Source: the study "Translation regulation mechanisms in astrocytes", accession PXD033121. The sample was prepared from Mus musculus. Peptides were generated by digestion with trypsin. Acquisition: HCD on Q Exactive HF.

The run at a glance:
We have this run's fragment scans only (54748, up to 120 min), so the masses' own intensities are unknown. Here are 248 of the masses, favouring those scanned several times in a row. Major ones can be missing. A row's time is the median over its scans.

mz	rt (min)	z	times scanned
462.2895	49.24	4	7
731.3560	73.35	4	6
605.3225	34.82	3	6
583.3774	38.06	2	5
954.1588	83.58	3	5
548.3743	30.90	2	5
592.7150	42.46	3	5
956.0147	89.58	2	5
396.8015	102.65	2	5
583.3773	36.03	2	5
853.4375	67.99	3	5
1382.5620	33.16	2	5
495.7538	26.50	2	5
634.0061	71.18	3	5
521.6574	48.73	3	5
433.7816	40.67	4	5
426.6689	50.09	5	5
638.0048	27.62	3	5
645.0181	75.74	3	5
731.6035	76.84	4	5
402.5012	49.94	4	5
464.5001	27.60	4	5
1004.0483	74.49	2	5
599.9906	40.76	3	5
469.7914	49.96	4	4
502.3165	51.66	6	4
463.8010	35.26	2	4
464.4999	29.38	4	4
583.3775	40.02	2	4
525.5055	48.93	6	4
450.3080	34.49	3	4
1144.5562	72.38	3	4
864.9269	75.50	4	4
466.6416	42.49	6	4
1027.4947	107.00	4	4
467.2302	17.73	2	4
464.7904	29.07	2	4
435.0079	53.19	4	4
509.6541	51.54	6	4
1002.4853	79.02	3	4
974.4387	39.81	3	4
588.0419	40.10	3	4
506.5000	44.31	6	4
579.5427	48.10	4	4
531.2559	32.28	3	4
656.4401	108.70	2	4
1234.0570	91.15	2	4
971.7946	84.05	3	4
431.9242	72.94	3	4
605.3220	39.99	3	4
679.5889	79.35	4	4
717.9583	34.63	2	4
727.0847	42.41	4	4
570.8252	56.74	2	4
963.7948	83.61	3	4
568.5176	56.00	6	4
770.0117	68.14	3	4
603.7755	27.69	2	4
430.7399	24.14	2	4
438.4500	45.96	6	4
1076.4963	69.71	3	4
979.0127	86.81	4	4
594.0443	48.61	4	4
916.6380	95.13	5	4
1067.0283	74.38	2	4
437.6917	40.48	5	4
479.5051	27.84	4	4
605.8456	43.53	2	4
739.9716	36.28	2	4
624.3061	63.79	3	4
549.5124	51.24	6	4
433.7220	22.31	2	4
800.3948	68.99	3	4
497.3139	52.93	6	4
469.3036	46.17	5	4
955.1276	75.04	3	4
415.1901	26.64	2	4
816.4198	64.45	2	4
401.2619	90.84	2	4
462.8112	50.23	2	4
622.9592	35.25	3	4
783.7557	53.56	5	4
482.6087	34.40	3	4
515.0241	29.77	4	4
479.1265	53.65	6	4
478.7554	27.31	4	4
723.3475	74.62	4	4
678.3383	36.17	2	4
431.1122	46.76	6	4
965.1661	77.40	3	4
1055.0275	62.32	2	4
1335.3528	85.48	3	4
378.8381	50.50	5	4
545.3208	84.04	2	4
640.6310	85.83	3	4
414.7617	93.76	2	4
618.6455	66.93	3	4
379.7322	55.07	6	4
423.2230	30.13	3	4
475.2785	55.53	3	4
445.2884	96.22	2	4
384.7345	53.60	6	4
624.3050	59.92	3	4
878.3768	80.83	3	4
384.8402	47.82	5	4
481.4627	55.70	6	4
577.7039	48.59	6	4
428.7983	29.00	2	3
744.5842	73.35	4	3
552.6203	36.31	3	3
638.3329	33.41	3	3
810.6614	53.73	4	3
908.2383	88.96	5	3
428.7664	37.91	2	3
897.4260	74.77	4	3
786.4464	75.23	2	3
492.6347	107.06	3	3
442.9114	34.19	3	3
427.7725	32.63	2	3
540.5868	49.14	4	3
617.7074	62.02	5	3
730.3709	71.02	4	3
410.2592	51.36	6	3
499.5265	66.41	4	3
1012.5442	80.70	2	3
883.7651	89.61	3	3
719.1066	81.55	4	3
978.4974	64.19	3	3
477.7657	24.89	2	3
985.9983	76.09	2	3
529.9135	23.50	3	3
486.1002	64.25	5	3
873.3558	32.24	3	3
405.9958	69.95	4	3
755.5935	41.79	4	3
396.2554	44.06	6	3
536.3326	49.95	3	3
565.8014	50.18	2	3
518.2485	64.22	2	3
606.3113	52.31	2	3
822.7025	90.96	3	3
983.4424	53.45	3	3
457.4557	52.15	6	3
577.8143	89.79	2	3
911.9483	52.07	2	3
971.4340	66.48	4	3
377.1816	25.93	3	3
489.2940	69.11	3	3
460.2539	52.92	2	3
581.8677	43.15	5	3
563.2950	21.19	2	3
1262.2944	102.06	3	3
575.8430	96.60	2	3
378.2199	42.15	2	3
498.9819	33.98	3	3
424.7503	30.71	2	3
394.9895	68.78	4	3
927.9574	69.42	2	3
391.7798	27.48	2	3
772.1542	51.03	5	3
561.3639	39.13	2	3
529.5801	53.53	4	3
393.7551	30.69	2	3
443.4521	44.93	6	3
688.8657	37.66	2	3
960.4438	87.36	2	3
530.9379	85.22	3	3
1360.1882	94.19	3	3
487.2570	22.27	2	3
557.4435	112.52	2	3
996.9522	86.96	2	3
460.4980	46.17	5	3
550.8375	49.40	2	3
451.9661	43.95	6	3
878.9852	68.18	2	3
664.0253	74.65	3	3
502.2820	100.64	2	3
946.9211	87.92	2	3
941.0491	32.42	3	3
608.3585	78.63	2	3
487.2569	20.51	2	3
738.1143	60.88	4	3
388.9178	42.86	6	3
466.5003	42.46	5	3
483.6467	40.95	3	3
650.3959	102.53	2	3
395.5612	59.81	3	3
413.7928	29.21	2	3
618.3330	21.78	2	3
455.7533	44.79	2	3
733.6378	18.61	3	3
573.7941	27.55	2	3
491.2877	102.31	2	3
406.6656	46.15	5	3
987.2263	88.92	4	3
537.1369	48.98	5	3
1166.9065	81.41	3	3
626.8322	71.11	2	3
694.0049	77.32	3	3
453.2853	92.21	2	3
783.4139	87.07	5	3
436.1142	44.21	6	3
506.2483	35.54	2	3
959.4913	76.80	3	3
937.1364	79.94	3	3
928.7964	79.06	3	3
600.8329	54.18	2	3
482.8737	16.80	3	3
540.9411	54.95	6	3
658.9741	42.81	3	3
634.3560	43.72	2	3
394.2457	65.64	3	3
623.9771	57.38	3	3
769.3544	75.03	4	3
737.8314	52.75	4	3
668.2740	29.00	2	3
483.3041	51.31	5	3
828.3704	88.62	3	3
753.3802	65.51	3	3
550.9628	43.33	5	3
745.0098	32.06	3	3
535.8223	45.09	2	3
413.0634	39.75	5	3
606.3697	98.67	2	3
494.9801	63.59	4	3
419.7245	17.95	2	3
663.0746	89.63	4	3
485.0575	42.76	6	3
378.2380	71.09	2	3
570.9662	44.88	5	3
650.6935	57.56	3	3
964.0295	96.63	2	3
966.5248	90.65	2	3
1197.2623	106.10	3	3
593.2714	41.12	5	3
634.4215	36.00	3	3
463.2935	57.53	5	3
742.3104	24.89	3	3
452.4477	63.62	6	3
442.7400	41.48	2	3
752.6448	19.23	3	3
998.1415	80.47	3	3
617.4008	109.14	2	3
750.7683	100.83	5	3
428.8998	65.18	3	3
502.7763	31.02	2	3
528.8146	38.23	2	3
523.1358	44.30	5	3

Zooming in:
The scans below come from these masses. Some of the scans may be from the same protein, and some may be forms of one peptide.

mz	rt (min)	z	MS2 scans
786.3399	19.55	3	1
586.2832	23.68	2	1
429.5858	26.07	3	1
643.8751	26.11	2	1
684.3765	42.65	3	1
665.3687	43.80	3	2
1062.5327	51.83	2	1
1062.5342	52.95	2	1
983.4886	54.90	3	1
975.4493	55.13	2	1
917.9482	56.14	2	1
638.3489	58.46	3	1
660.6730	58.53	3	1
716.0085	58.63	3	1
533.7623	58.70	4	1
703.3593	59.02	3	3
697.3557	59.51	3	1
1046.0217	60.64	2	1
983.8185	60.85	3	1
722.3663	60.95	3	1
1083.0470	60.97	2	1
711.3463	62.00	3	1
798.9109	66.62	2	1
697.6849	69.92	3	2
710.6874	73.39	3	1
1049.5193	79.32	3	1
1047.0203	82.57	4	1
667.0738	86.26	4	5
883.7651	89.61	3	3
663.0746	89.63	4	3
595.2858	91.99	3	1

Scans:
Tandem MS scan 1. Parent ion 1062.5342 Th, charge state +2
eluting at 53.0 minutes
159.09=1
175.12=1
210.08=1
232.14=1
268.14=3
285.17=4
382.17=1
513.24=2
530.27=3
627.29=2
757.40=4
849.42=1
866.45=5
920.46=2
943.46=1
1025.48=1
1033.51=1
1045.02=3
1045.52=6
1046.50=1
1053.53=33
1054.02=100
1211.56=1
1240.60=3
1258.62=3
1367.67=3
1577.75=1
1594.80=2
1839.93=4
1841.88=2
Suggested sequence: QRPGQGLEW(+15.99)IGEINPSNGR
ID confidence: possible
Labelled peaks: {"imm(W)": 159.09, "y1": 175.12, "y2": 232.14, "b2-NH3": 268.14, "b2": 285.17, "y5-NH3": 513.24, "y5": 530.27, "y6-NH3": 627.29, "y7": 757.40, "b8-NH3": 849.42, "b8": 866.45, "y17++": 920.46, "y9": 943.46, "precursor-H2O++": 1053.53, "precursor-NH3++": 1054.02, "y11-H2O": 1240.60, "y11": 1258.62, "b12": 1367.67, "b14": 1594.80}

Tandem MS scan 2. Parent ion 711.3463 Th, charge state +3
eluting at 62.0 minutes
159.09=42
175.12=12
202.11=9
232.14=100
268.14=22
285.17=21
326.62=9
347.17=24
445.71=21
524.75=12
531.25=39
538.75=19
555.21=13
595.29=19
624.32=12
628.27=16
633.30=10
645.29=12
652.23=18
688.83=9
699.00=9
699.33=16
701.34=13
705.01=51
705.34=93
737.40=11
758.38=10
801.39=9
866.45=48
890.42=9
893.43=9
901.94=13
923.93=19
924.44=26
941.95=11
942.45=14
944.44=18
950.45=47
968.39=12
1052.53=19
Suggested sequence: QRPGQGLEWIGEINPSNGR and an aluminium ion in place of three protons (+23.958 Da), position not fixed by the fragments
ID confidence: possible
Labelled peaks: {"imm(W)": 159.09, "y1": 175.12, "y2": 232.14, "b2-NH3": 268.14, "b2": 285.17, "b8++": 445.71, "b9++": 538.75, "b10++": 595.29, "b6": 624.32, "precursor-H2O+++": 705.34, "b7": 737.40, "b8": 890.42, "y17++": 924.44, "b17-H2O++": 941.95, "b17-NH3++": 942.45}

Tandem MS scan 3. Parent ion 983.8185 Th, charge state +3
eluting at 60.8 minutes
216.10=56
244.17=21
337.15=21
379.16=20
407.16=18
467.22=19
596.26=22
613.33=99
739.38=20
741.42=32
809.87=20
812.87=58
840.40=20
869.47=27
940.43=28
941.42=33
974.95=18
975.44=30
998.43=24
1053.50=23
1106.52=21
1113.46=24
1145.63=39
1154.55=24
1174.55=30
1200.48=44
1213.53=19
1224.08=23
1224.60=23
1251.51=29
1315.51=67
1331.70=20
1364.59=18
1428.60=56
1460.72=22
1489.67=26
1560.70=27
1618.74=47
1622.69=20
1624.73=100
Suggested sequence: SSQSIVHSN(+0.98)GNTYLEWYLQKPGQSPK
ID confidence: likely
Next best: SSQSIVHSNGN(+0.98)TYLEWYLQKPGQSPK, unlikely
The fragments leave the site open.
Labelled peaks, assuming the first: {"y2": 244.17, "int. NTY": 379.16, "int. PGQSP": 467.22, "y6": 613.33, "b7": 739.38, "y7": 741.42, "b15++": 809.87, "y8": 869.47, "b9": 941.42, "b17-H2O++": 975.44, "y10": 1145.63, "b12": 1213.53, "y11": 1331.70, "b14": 1489.67, "b15": 1618.74}

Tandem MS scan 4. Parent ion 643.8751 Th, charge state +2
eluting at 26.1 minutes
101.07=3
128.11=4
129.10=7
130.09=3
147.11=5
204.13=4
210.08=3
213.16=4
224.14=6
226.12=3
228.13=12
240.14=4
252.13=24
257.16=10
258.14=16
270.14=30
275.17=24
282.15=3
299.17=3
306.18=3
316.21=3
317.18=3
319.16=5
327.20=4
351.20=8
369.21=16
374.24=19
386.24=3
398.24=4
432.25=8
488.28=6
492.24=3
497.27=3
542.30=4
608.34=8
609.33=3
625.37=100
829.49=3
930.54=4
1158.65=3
Suggested sequence: KDITAALAAERK
ID confidence: probable
Labelled peaks: {"y1-H2O": 129.10, "y1-NH3": 130.09, "y1": 147.11, "b2-H2O": 226.12, "y8": 829.49, "y9": 930.54, "y11": 1158.65}

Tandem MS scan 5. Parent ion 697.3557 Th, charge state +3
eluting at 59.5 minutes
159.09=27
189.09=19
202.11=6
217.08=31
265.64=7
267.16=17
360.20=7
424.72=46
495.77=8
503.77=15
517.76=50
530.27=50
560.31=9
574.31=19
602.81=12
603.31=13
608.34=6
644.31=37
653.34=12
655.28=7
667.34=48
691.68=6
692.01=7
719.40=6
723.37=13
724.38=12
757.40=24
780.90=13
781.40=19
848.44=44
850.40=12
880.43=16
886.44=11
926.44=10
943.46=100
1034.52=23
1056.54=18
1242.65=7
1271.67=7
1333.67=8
Suggested sequence: no confident match

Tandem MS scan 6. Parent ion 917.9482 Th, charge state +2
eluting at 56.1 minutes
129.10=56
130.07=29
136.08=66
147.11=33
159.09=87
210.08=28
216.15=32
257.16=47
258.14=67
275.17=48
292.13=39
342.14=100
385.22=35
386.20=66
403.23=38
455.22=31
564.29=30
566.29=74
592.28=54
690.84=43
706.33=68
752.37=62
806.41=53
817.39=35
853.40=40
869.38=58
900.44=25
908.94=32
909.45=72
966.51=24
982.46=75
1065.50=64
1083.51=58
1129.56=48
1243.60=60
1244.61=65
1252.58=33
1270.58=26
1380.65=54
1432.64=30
Suggested sequence: no peptide assigned

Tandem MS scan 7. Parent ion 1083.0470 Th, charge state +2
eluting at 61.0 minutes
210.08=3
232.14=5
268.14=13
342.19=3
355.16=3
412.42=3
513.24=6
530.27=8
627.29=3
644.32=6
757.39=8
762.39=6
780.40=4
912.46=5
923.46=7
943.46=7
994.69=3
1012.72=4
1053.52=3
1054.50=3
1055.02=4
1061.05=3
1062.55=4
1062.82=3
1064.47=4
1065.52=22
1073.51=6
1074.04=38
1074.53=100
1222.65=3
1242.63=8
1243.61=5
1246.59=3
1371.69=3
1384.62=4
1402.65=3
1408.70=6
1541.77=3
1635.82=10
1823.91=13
Suggested sequence: (+57.02)-QRPGQGLEWIGEINPSNGR
ID confidence: likely
Labelled peaks: {"y2": 232.14, "b2": 342.19, "y5-NH3": 513.24, "y5": 530.27, "y6-NH3": 627.29, "y6": 644.32, "y7": 757.39, "y14-H2O++": 762.39, "y17++": 912.46, "b8": 923.46, "y9": 943.46, "precursor-H2O++": 1074.04, "precursor-NH3++": 1074.53, "b10": 1222.65, "y11": 1242.63, "y12": 1371.69, "b12": 1408.70, "y14": 1541.77, "b14": 1635.82, "y17": 1823.91}

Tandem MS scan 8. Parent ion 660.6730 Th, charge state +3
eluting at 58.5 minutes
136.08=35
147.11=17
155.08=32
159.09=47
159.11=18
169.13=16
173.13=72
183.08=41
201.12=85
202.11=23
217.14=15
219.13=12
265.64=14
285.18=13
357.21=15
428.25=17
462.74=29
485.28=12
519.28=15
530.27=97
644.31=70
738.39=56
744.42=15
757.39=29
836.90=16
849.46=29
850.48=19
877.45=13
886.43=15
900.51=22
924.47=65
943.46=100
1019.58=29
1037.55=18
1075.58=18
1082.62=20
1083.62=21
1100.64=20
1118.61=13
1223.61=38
Suggested sequence: RPGQGLEWIGEINPSNGR
ID confidence: probable
Labelled peaks: {"int. PG": 155.08, "imm(W)": 159.09, "y5++": 265.64, "b8++": 462.74, "b9++": 519.28, "y5": 530.27, "y6": 644.31, "b7": 738.39, "y7": 757.39, "y8": 886.43, "b8": 924.47, "y9": 943.46, "b9": 1037.55, "b11": 1223.61}

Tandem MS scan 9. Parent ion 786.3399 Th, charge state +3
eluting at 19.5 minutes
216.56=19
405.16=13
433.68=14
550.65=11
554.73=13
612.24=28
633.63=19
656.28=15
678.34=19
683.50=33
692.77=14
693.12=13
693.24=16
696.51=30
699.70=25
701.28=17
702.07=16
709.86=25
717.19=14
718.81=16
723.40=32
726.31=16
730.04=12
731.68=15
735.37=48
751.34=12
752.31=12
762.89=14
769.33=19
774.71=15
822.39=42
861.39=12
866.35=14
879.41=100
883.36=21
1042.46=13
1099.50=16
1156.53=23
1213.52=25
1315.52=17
Suggested sequence: (+43.01)-HSSGGGSRGGSSSGGGYGSGGGGSSSVK
ID confidence: unlikely
Labelled peaks: {"b9-NH3++": 405.16, "b10-NH3++": 433.68, "y8": 678.34, "y27+++": 726.31, "y9": 735.37, "b8-H2O": 751.34, "b8-NH3": 752.31, "b8": 769.33, "y10": 822.39, "y11-H2O": 861.39, "b10-NH3": 866.35, "y11": 879.41, "b10": 883.36, "y12": 1042.46, "y13": 1099.50, "y14": 1156.53, "y15": 1213.52, "b16": 1315.52}

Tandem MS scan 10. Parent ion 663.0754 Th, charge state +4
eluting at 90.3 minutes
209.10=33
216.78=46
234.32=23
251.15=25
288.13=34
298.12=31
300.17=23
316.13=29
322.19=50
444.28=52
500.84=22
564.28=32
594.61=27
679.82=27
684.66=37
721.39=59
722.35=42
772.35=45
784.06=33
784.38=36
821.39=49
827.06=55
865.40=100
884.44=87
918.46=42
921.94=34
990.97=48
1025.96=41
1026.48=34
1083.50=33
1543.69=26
Suggested sequence: GLEWLAHIWWDDDKYYNP(+15.99)ALK
ID confidence: possible
Labelled peaks: {"int. AH": 209.10, "int. HI": 251.15, "int. EW-CO": 288.13, "int. EW-H2O": 298.12, "int. EW": 316.13, "y4": 444.28, "y9++": 564.28, "y6": 721.39, "y12++": 772.35, "y18+++": 784.06, "y19+++": 827.06, "y13++": 865.40, "y7": 884.44, "y14++": 921.94, "y16++": 1025.96, "y12": 1543.69}

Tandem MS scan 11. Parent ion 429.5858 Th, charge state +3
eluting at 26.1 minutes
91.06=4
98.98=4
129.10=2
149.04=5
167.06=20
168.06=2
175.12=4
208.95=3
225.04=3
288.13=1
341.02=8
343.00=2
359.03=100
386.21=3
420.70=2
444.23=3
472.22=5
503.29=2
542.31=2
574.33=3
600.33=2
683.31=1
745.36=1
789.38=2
Suggested sequence: KDITAALAAERK
ID confidence: probable
Labelled peaks: {"y1-H2O": 129.10, "y4": 503.29, "y5": 574.33, "b6": 600.33}

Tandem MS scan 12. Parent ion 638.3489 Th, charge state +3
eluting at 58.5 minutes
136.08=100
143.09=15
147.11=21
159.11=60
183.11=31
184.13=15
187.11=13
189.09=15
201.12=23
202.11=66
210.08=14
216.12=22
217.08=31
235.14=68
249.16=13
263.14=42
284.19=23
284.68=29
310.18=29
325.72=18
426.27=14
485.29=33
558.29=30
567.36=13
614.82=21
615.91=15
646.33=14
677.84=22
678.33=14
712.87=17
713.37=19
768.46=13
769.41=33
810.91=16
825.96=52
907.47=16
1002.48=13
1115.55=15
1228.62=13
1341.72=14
Suggested sequence: VYLLYRPGHYDILYK
ID confidence: probable
Labelled peaks: {"imm(Y)": 136.08, "y1": 147.11, "a2": 235.14, "b2": 263.14, "y2": 310.18, "y11++": 712.87, "y11++ isotope": 713.37, "y12++": 769.41, "y13++": 825.96, "y14++": 907.47}

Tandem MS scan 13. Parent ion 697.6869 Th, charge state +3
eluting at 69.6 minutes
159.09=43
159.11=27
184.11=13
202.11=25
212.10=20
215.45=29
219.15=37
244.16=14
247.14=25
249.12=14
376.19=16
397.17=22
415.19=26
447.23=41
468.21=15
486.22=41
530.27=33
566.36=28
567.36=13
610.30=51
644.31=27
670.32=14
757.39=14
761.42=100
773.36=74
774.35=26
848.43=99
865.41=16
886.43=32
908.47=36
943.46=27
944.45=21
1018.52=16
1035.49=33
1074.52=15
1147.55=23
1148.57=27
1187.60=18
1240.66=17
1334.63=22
Suggested sequence: Q(-17.03)RPGQGLEWIGEINPSNGR
ID confidence: unlikely
Next best: QRPGQ(-17.03)GLEWIGEINPSNGR, unlikely
The fragments leave the site open.
Labelled peaks, assuming the first: {"imm(W)": 159.09, "y5": 530.27, "y6": 644.31, "y7": 757.39, "y8": 886.43, "y9": 943.46, "b9": 1035.49, "b10": 1148.57, "b11-H2O": 1187.60, "b12": 1334.63}

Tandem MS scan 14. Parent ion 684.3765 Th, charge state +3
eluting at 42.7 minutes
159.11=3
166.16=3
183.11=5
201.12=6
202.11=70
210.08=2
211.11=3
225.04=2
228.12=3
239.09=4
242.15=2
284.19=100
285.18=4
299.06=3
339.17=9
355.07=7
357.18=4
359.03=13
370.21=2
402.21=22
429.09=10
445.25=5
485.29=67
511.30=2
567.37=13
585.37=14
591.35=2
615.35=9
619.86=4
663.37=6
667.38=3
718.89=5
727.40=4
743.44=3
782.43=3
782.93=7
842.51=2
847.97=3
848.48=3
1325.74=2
Suggested sequence: unassigned

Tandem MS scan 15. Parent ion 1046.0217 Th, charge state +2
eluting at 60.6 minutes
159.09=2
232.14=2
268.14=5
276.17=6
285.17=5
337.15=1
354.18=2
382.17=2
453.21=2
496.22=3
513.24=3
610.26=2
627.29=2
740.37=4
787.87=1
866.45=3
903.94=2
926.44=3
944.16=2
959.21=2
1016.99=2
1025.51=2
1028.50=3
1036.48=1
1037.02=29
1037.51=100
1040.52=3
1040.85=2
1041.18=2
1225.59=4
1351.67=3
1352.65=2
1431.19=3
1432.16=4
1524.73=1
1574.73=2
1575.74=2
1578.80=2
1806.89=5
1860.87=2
Suggested sequence: QRPGQGLEWIGEINPSN(-17.03)GR
ID confidence: possible
Labelled peaks: {"imm(W)": 159.09, "y2": 232.14, "b2-NH3": 268.14, "b2": 285.17, "y5-NH3": 496.22, "y5": 513.24, "y6-NH3": 610.26, "y6": 627.29, "y7": 740.37, "b8": 866.45, "y17++": 903.94, "y9": 926.44, "precursor-H2O++": 1037.02, "precursor-NH3++": 1037.51, "y11": 1225.59, "b12": 1351.67, "y14": 1524.73, "b14": 1578.80, "y17": 1806.89}

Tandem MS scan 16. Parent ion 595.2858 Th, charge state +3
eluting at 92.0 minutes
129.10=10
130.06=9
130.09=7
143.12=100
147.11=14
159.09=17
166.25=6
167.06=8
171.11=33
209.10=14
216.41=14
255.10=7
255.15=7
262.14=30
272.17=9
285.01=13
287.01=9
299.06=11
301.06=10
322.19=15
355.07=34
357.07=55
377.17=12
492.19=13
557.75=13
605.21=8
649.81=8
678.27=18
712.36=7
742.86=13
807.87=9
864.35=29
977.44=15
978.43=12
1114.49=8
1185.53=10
Suggested sequence: GLEWLAHIWWDDDK
ID confidence: confident
Labelled peaks: {"y1-H2O": 129.10, "y1-NH3": 130.09, "a2": 143.12, "y1": 147.11, "imm(W)": 159.09, "b2": 171.11, "int. AH": 209.10, "y2": 262.14, "int. LAH": 322.19, "y3": 377.17, "y4": 492.19, "y8++": 557.75, "y10++": 649.81, "y5": 678.27, "y6": 864.35, "y7": 977.44, "y8": 1114.49, "y9": 1185.53}

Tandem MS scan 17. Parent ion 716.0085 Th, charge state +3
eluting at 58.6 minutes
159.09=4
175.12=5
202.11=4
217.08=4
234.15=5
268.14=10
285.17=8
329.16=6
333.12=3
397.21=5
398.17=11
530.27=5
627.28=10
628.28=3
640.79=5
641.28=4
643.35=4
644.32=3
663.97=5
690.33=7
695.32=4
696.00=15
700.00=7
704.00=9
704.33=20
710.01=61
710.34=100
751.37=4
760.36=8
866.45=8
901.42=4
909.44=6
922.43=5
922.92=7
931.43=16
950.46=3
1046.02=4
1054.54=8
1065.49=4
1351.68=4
Suggested sequence: QRPGQGLEWIGEINPSNGR with a calcium ion in place of two protons (+37.947 Da); the site is not settled
ID confidence: possible
Labelled peaks: {"imm(W)": 159.09, "y1": 175.12, "b2-NH3": 268.14, "b2": 285.17, "y3-NH3": 329.16, "y5": 530.27, "y6-NH3": 627.28, "y11++": 640.79, "y6": 644.32, "b12++": 695.32, "precursor-H2O+++": 710.01, "precursor-NH3+++": 710.34, "b8": 866.45, "y17-H2O++": 922.43, "y17-NH3++": 922.92, "y17++": 931.43}

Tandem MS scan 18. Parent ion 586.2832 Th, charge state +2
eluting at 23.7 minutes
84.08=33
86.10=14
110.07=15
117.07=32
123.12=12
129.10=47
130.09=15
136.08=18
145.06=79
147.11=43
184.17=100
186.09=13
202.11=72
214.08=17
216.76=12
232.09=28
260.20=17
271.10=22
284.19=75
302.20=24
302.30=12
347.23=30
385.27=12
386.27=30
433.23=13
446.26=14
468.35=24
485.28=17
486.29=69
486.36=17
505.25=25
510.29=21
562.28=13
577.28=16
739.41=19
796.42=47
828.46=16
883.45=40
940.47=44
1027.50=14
Suggested sequence: SGSGSGTQYSLK
ID confidence: confident
Labelled peaks: {"imm(K-NH3)": 84.08, "imm(L/I)": 86.10, "a2": 117.07, "y1-H2O": 129.10, "y1-NH3": 130.09, "imm(Y)": 136.08, "b2": 145.06, "y1": 147.11, "b3-H2O": 214.08, "b3": 232.09, "y2": 260.20, "b4-H2O": 271.10, "y3": 347.23, "y10-H2O++": 505.25, "y4": 510.29, "precursor-H2O++": 577.28, "y7": 796.42, "y8": 883.45, "y9": 940.47, "y10": 1027.50}

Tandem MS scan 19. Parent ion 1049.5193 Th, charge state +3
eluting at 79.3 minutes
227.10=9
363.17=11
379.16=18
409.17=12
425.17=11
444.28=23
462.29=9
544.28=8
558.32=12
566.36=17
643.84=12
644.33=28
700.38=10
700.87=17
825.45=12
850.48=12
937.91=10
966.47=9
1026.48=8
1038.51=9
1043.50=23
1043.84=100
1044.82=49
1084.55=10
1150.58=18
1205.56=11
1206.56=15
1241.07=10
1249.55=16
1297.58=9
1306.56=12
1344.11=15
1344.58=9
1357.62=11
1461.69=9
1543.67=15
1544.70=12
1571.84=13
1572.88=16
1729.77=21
Suggested sequence: QPSGKGLEWLAHIWWDDDKYYNP(+15.99)ALK
ID confidence: unlikely
Labelled peaks: {"y4": 444.28, "y5": 558.32, "b12-H2O++": 643.84, "b12-NH3++": 644.33, "b13-H2O++": 700.38, "b13-NH3++": 700.87, "b9-NH3": 966.47, "precursor-H2O+++": 1043.50, "precursor-NH3+++": 1043.84, "b11-NH3": 1150.58, "y11": 1357.62, "y13": 1729.77}

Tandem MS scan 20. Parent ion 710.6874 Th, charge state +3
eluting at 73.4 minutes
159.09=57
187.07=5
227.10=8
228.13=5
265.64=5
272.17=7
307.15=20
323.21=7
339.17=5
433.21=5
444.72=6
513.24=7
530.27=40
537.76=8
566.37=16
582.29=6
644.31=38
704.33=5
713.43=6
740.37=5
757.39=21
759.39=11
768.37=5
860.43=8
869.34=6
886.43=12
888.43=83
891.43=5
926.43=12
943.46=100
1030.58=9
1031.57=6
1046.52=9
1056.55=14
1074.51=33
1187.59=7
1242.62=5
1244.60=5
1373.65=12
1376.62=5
Suggested sequence: unassigned

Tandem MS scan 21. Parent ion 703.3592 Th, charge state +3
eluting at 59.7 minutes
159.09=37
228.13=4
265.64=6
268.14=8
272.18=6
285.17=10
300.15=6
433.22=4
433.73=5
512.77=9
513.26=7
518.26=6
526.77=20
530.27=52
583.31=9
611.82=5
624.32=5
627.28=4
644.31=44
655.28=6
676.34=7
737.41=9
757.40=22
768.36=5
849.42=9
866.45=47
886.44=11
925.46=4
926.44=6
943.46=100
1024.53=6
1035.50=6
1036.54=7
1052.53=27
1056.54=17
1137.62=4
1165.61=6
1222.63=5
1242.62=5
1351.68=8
Relative to scan 8, this peptide measures about 128.06 Da heavier. Shared peaks include that scan's y5, y5++, y6, y7, y8 and y9. Shifted by that mass, divided by the ion's charge: that scan's b7 to 866.45 (b8 here), b8 to 1052.53 (b9 here), b8++ to 526.77 (b9++ here), b9 to 1165.61 (b10 here), b9++ to 583.31 (b10++ here).
Suggested sequence: QRPGQGLEWIGEINPSNGR
ID confidence: confident
Labelled peaks: {"imm(W)": 159.09, "int. IN": 228.13, "y5++": 265.64, "b2-NH3": 268.14, "b2": 285.17, "int. GLE": 300.15, "y4": 433.22, "b8++": 433.73, "b9-NH3++": 518.26, "b9++": 526.77, "y5": 530.27, "b10++": 583.31, "b11++": 611.82, "b6": 624.32, "y6-NH3": 627.28, "y6": 644.31, "b12++": 676.34, "b7": 737.41, "y7": 757.40, "b8-NH3": 849.42, "b8": 866.45, "y8": 886.44, "y9-NH3": 926.44, "y9": 943.46, "a9": 1024.53, "b9-NH3": 1035.50, "b9": 1052.53, "y10": 1056.54, "a10": 1137.62, "b10": 1165.61, "b11": 1222.63, "y11": 1242.62, "b12": 1351.68}

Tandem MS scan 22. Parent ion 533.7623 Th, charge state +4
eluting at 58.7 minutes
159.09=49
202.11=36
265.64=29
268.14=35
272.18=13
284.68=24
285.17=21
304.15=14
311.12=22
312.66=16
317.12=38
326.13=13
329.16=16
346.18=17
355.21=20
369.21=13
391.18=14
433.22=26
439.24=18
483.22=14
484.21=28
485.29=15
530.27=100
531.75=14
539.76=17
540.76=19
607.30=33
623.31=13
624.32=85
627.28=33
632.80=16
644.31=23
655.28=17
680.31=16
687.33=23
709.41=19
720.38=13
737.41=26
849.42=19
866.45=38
Against scan 21, this peptide measures about 23.96 Da heavier. The peaks in common include that scan's b2, b6, b7, b8, y4, y5, y5++ and y6.
Suggested sequence: QRPGQGLEWIGEINPSNGR and an aluminium ion in place of three protons (+23.958 Da), position not fixed by the fragments
ID confidence: probable
Labelled peaks: {"imm(W)": 159.09, "y5++": 265.64, "b2-NH3": 268.14, "b2": 285.17, "b6-NH3++": 304.15, "b6++": 312.66, "y3-NH3": 329.16, "y3": 346.18, "b7++": 369.21, "y4": 433.22, "b4": 439.24, "y9++": 484.21, "y5": 530.27, "y10-H2O++": 531.75, "y10++": 540.76, "b6-NH3": 607.30, "b6": 624.32, "y6-NH3": 627.28, "y6": 644.31, "a7": 709.41, "b7-NH3": 720.38, "b7": 737.41, "b8-NH3": 849.42, "b8": 866.45}

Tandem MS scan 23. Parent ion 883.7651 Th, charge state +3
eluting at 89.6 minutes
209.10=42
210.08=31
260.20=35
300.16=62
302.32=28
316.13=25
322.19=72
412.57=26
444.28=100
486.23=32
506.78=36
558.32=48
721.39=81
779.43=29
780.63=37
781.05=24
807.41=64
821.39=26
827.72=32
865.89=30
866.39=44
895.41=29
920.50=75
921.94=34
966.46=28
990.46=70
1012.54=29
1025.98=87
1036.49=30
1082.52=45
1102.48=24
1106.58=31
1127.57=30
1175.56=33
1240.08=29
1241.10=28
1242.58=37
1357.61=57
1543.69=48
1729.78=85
Against scan 16, the neutral mass is about 865.44 Da heavier. Shifted by that mass: scan 16's y1 to 1012.54 (y8 here), y2 to 1127.57 (y9 here), y4 to 1357.61 (y11 here), y5 to 1543.69 (y12 here), y6 to 1729.78 (y13 here).
Suggested sequence: GLEWLAHIWWDDDKYYNP(+15.99)ALK
ID confidence: likely
Labelled peaks: {"int. AH": 209.10, "y2": 260.20, "b3": 300.16, "int. EW": 316.13, "int. LAH": 322.19, "y4": 444.28, "b4": 486.23, "y8++": 506.78, "y5": 558.32, "y6": 721.39, "b7": 807.41, "b8": 920.50, "y14++": 921.94, "y15++": 990.46, "y8": 1012.54, "y16++": 1025.98, "y17++": 1082.52, "b9": 1106.58, "y9": 1127.57, "y18++": 1175.56, "y19++": 1240.08, "y10": 1242.58, "y11": 1357.61, "y12": 1543.69, "y13": 1729.78}

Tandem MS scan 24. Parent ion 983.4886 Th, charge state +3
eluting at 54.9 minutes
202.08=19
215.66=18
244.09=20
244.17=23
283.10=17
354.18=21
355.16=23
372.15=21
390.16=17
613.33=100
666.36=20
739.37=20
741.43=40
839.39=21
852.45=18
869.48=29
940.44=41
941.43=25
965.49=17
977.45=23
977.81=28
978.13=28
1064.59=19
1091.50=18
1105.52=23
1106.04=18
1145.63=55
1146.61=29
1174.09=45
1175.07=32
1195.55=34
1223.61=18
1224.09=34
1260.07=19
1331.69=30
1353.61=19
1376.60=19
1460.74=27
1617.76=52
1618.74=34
Suggested sequence: SSQSIVHSNGNTYLEWYLQKPGQSPK
ID confidence: probable
Labelled peaks: {"int. SN": 202.08, "y2": 244.17, "b4-H2O": 372.15, "b4": 390.16, "y6": 613.33, "y11++": 666.36, "b7": 739.37, "y7": 741.43, "y8-NH3": 852.45, "y8": 869.48, "b9": 940.44, "precursor-NH3+++": 977.81, "y10": 1145.63, "y20++": 1174.09, "b12-NH3": 1195.55, "y21++": 1223.61, "y11": 1331.69, "y12": 1460.74, "b15": 1617.76}

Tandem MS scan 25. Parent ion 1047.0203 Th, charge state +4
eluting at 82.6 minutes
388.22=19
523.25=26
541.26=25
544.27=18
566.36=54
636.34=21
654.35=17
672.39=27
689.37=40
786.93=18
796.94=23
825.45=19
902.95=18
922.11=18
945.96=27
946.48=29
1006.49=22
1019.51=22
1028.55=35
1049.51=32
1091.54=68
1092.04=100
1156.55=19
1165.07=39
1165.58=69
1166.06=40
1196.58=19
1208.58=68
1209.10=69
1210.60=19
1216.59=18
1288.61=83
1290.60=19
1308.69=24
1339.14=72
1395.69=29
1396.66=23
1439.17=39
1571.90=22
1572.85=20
Suggested sequence: none found

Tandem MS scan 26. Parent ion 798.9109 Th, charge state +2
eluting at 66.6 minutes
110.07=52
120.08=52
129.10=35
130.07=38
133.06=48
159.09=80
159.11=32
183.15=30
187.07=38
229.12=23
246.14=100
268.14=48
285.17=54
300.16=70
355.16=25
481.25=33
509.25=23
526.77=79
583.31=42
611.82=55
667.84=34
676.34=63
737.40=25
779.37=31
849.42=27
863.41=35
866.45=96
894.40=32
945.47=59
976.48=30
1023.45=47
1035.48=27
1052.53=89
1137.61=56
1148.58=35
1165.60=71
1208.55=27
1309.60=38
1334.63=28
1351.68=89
Relative to scan 21, this peptide measures about 511.25 Da lighter. Recurring here: scan 21's b8, b9, b9++, b10, b10++, b11++, b12 and b12++. Shifted by that mass: scan 21's y6 to 133.06 (y1 here), y7 to 246.14 (y2 here).
Suggested sequence: QRPGQGLEWIGEIN
ID confidence: confident
Labelled peaks: {"y1": 133.06, "imm(W)": 159.09, "int. GE": 187.07, "y2-NH3": 229.12, "y2": 246.14, "b2-NH3": 268.14, "b2": 285.17, "int. GLE": 300.16, "b9++": 526.77, "b10++": 583.31, "b11++": 611.82, "b12++": 676.34, "b7": 737.40, "b8-NH3": 849.42, "b8": 866.45, "b9": 1052.53, "a10": 1137.61, "b10-NH3": 1148.58, "b10": 1165.60, "b12": 1351.68}

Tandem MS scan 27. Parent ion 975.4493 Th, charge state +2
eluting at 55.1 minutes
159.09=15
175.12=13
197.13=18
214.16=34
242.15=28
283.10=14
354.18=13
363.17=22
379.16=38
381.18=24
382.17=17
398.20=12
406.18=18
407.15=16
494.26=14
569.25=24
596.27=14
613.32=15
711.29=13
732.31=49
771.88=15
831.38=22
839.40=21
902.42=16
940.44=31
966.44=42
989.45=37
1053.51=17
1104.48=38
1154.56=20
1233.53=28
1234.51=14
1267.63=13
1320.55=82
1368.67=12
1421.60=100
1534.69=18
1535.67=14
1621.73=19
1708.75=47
Suggested sequence: QLSSLTSEDSAVYYC(+57.02)AR
ID confidence: confident
Labelled peaks: {"y1": 175.12, "a2": 214.16, "b2": 242.15, "b4-H2O": 398.20, "y3": 406.18, "y4": 569.25, "b6-NH3": 613.32, "y5": 732.31, "y6": 831.38, "y7": 902.42, "precursor-H2O++": 966.44, "y8": 989.45, "y9": 1104.48, "y10": 1233.53, "y11": 1320.55, "y12": 1421.60, "y13": 1534.69, "y14": 1621.73, "y15": 1708.75}

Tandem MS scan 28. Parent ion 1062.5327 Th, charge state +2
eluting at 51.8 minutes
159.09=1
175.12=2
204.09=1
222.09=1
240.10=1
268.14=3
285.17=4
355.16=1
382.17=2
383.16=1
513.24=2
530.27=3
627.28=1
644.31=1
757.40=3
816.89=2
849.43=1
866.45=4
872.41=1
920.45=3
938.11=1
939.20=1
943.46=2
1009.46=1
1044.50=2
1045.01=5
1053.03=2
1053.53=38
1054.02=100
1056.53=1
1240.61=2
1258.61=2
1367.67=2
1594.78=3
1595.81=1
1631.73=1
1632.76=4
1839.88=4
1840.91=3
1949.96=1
Suggested sequence: QRPGQGLEW(+15.99)IGEINPSNGR
ID confidence: possible
Labelled peaks: {"imm(W)": 159.09, "y1": 175.12, "b2-NH3": 268.14, "b2": 285.17, "y5-NH3": 513.24, "y5": 530.27, "y6-NH3": 627.28, "y6": 644.31, "y7": 757.40, "b8-NH3": 849.43, "b8": 866.45, "y17++": 920.45, "y9": 943.46, "precursor-H2O++": 1053.53, "precursor-NH3++": 1054.02, "y10": 1056.53, "y11-H2O": 1240.61, "y11": 1258.61, "b12": 1367.67, "b14": 1594.78, "y17": 1839.88, "b18": 1949.96}

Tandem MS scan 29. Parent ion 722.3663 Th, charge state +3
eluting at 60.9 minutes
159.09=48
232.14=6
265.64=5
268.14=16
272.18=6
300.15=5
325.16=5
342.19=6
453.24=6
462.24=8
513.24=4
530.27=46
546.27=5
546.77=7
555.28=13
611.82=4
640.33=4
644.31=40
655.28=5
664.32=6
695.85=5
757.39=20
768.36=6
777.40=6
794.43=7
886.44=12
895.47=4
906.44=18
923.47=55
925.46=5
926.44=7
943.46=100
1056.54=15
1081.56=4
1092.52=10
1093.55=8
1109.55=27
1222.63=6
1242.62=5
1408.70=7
Against scan 21, the neutral mass is about 57.02 Da heavier. Shared peaks include scan 21's y5, y5++, y6, y7, y8, y9, y10 and y11. Shifted by that mass, divided by the ion's charge: scan 21's b2 to 342.19, b7 to 794.43, b8 to 923.47, b8++ to 462.24, b9 to 1109.55.
Suggested sequence: (+57.02)-QRPGQGLEWIGEINPSNGR
ID confidence: possible
Labelled peaks: {"imm(W)": 159.09, "y2": 232.14, "y5++": 265.64, "int. GLE": 300.15, "b2-NH3": 325.16, "b2": 342.19, "b8-H2O++": 453.24, "b8++": 462.24, "y5-NH3": 513.24, "y5": 530.27, "b9-H2O++": 546.27, "b9-NH3++": 546.77, "b9++": 555.28, "b10++": 611.82, "b11++": 640.33, "y6": 644.31, "b6-NH3": 664.32, "b12-H2O++": 695.85, "y7": 757.39, "b7-NH3": 777.40, "b7": 794.43, "y8": 886.44, "a8": 895.47, "b8-NH3": 906.44, "b8": 923.47, "y9-NH3": 926.44, "y9": 943.46, "y10": 1056.54, "a9": 1081.56, "b9-NH3": 1092.52, "b9": 1109.55, "b10": 1222.63, "y11": 1242.62, "b12": 1408.70}

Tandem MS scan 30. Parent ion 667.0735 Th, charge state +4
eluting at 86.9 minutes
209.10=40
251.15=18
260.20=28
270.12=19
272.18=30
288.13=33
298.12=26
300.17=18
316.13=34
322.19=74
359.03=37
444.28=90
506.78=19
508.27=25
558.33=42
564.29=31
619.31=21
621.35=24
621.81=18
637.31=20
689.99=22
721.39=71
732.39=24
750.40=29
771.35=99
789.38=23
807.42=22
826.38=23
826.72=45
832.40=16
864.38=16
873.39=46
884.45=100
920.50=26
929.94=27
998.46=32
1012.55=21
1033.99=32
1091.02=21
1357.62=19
Suggested sequence: GLEWLAHIWW(+31.99)DDDKYYNPALK
ID confidence: unlikely
Next best: GLEWLAHIW(+31.99)WDDDKYYNPALK, unlikely
The fragments leave the site open.
Labelled peaks, assuming the first: {"y2": 260.20, "int. LAH": 322.19, "int. WLAH": 508.27, "y12-H2O++": 771.35, "y18+++": 789.38, "b7": 807.42, "y19+++": 832.40, "y13-H2O++": 864.38, "y13++": 873.39, "b8": 920.50, "y14++": 929.94, "y15++": 998.46, "y16++": 1033.99}

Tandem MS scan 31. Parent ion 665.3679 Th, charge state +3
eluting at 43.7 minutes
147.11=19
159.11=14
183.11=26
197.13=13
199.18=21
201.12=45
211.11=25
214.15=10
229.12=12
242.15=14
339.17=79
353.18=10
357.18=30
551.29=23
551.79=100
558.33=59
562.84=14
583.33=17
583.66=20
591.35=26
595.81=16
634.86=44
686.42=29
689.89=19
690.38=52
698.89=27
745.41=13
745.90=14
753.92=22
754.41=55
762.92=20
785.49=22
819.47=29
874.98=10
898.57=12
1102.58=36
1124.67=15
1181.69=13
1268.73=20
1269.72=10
Suggested sequence: EVQLQQSGPELVKPGASVK
ID confidence: confident
Labelled peaks: {"y1": 147.11, "a2": 201.12, "b2-H2O": 211.11, "int. QL-CO": 214.15, "b2": 229.12, "int. QL": 242.15, "b3-H2O": 339.17, "b3": 357.18, "y6": 558.33, "y11++": 562.84, "y12++": 591.35, "y13++": 634.86, "y7": 686.42, "y14-H2O++": 689.89, "y14-NH3++": 690.38, "y14++": 698.89, "y15-H2O++": 753.92, "y15-NH3++": 754.41, "y15++": 762.92, "y8": 785.49, "y16++": 819.47, "y17-NH3++": 874.98, "y9": 898.57, "y11": 1124.67, "y12": 1181.69, "y13": 1268.73}

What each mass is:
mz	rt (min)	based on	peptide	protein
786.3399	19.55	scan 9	(+43.01)-HSSGGGSRGGSSSGGGYGSGGGGSSSVK (only a guess)	KRT2 of Homo sapiens (or a close relative), a contaminant, if the peptide is right
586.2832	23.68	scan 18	SGSGSGTQYSLK	Igkv12-41
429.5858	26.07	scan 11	KDITAALAAERK	Dnm1
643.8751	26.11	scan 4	KDITAALAAERK	Dnm1
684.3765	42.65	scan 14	unknown	-
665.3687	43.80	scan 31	EVQLQQSGPELVKPGASVK	Igh (or a close relative)
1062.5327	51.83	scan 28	QRPGQGLEW(+15.99)IGEINPSNGR (only a guess)	Ighv1-62, if the peptide is right
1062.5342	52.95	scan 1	QRPGQGLEW(+15.99)IGEINPSNGR (only a guess)	Ighv1-62, if the peptide is right
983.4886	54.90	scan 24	SSQSIVHSNGNTYLEWYLQKPGQSPK	IgE L chain kappa (A0A0D5ZY64)
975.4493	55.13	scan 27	QLSSLTSEDSAVYYC(+57.02)AR	Ighv1-62 (or a close relative)
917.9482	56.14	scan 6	unknown	-
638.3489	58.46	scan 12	VYLLYRPGHYDILYK	Otub1
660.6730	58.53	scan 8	RPGQGLEWIGEINPSNGR	Ighv1-62
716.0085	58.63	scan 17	QRPGQGLEWIGEINPSNGR with a calcium ion in place of two protons (+37.947 Da); the site is not settled (only a guess)	Ighv1-62, if the peptide is right
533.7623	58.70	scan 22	QRPGQGLEWIGEINPSNGR plus an aluminium ion in place of three protons (+23.958 Da), site not determined	Ighv1-62
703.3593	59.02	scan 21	QRPGQGLEWIGEINPSNGR	Ighv1-62
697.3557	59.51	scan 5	unknown	-
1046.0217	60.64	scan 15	QRPGQGLEWIGEINPSN(-17.03)GR (only a guess)	Ighv1-62, if the peptide is right
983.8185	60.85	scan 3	SSQSIVHSN(+0.98)GNTYLEWYLQKPGQSPK (site uncertain)	IgE L chain kappa (A0A0D5ZY64)
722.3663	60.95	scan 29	(+57.02)-QRPGQGLEWIGEINPSNGR (uncertain)	Ighv1-62, if the peptide is right
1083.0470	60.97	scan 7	(+57.02)-QRPGQGLEWIGEINPSNGR (uncertain)	Ighv1-62, if the peptide is right
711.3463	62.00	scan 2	QRPGQGLEWIGEINPSNGR, carrying an aluminium ion in place of three protons (+23.958 Da) at an undetermined site (only a guess)	Ighv1-62, if the peptide is right
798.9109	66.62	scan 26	QRPGQGLEWIGEIN	Ighv1-62
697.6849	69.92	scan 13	Q(-17.03)RPGQGLEWIGEINPSNGR (only a guess)	Ighv1-62, if the peptide is right
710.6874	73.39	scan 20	unknown	-
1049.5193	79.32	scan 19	QPSGKGLEWLAHIWWDDDKYYNP(+15.99)ALK (only a guess)	Ighv8-8, if the peptide is right
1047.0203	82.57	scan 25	unknown	-
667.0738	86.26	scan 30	GLEWLAHIWW(+31.99)DDDKYYNPALK (only a guess)	Ighv8-8, if the peptide is right
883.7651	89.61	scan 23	GLEWLAHIWWDDDKYYNP(+15.99)ALK (uncertain)	Ighv8-8, if the peptide is right
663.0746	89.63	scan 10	GLEWLAHIWWDDDKYYNP(+15.99)ALK (only a guess)	Ighv8-8, if the peptide is right
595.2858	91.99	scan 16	GLEWLAHIWWDDDK	Ighv8-8

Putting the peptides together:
- Scans 8, 21, 22, 26 and 27: 4 peptides of IgG1 heavy chain VDJ region (Ighv1-62, X5J5R3). These scans cover residues 31-49 and 74-90 of its 115 residues. 1 of the peptides could also come from a close relative. Scans 1, 2, 7, 13, 15, 17, 28 and 29 may belong here too.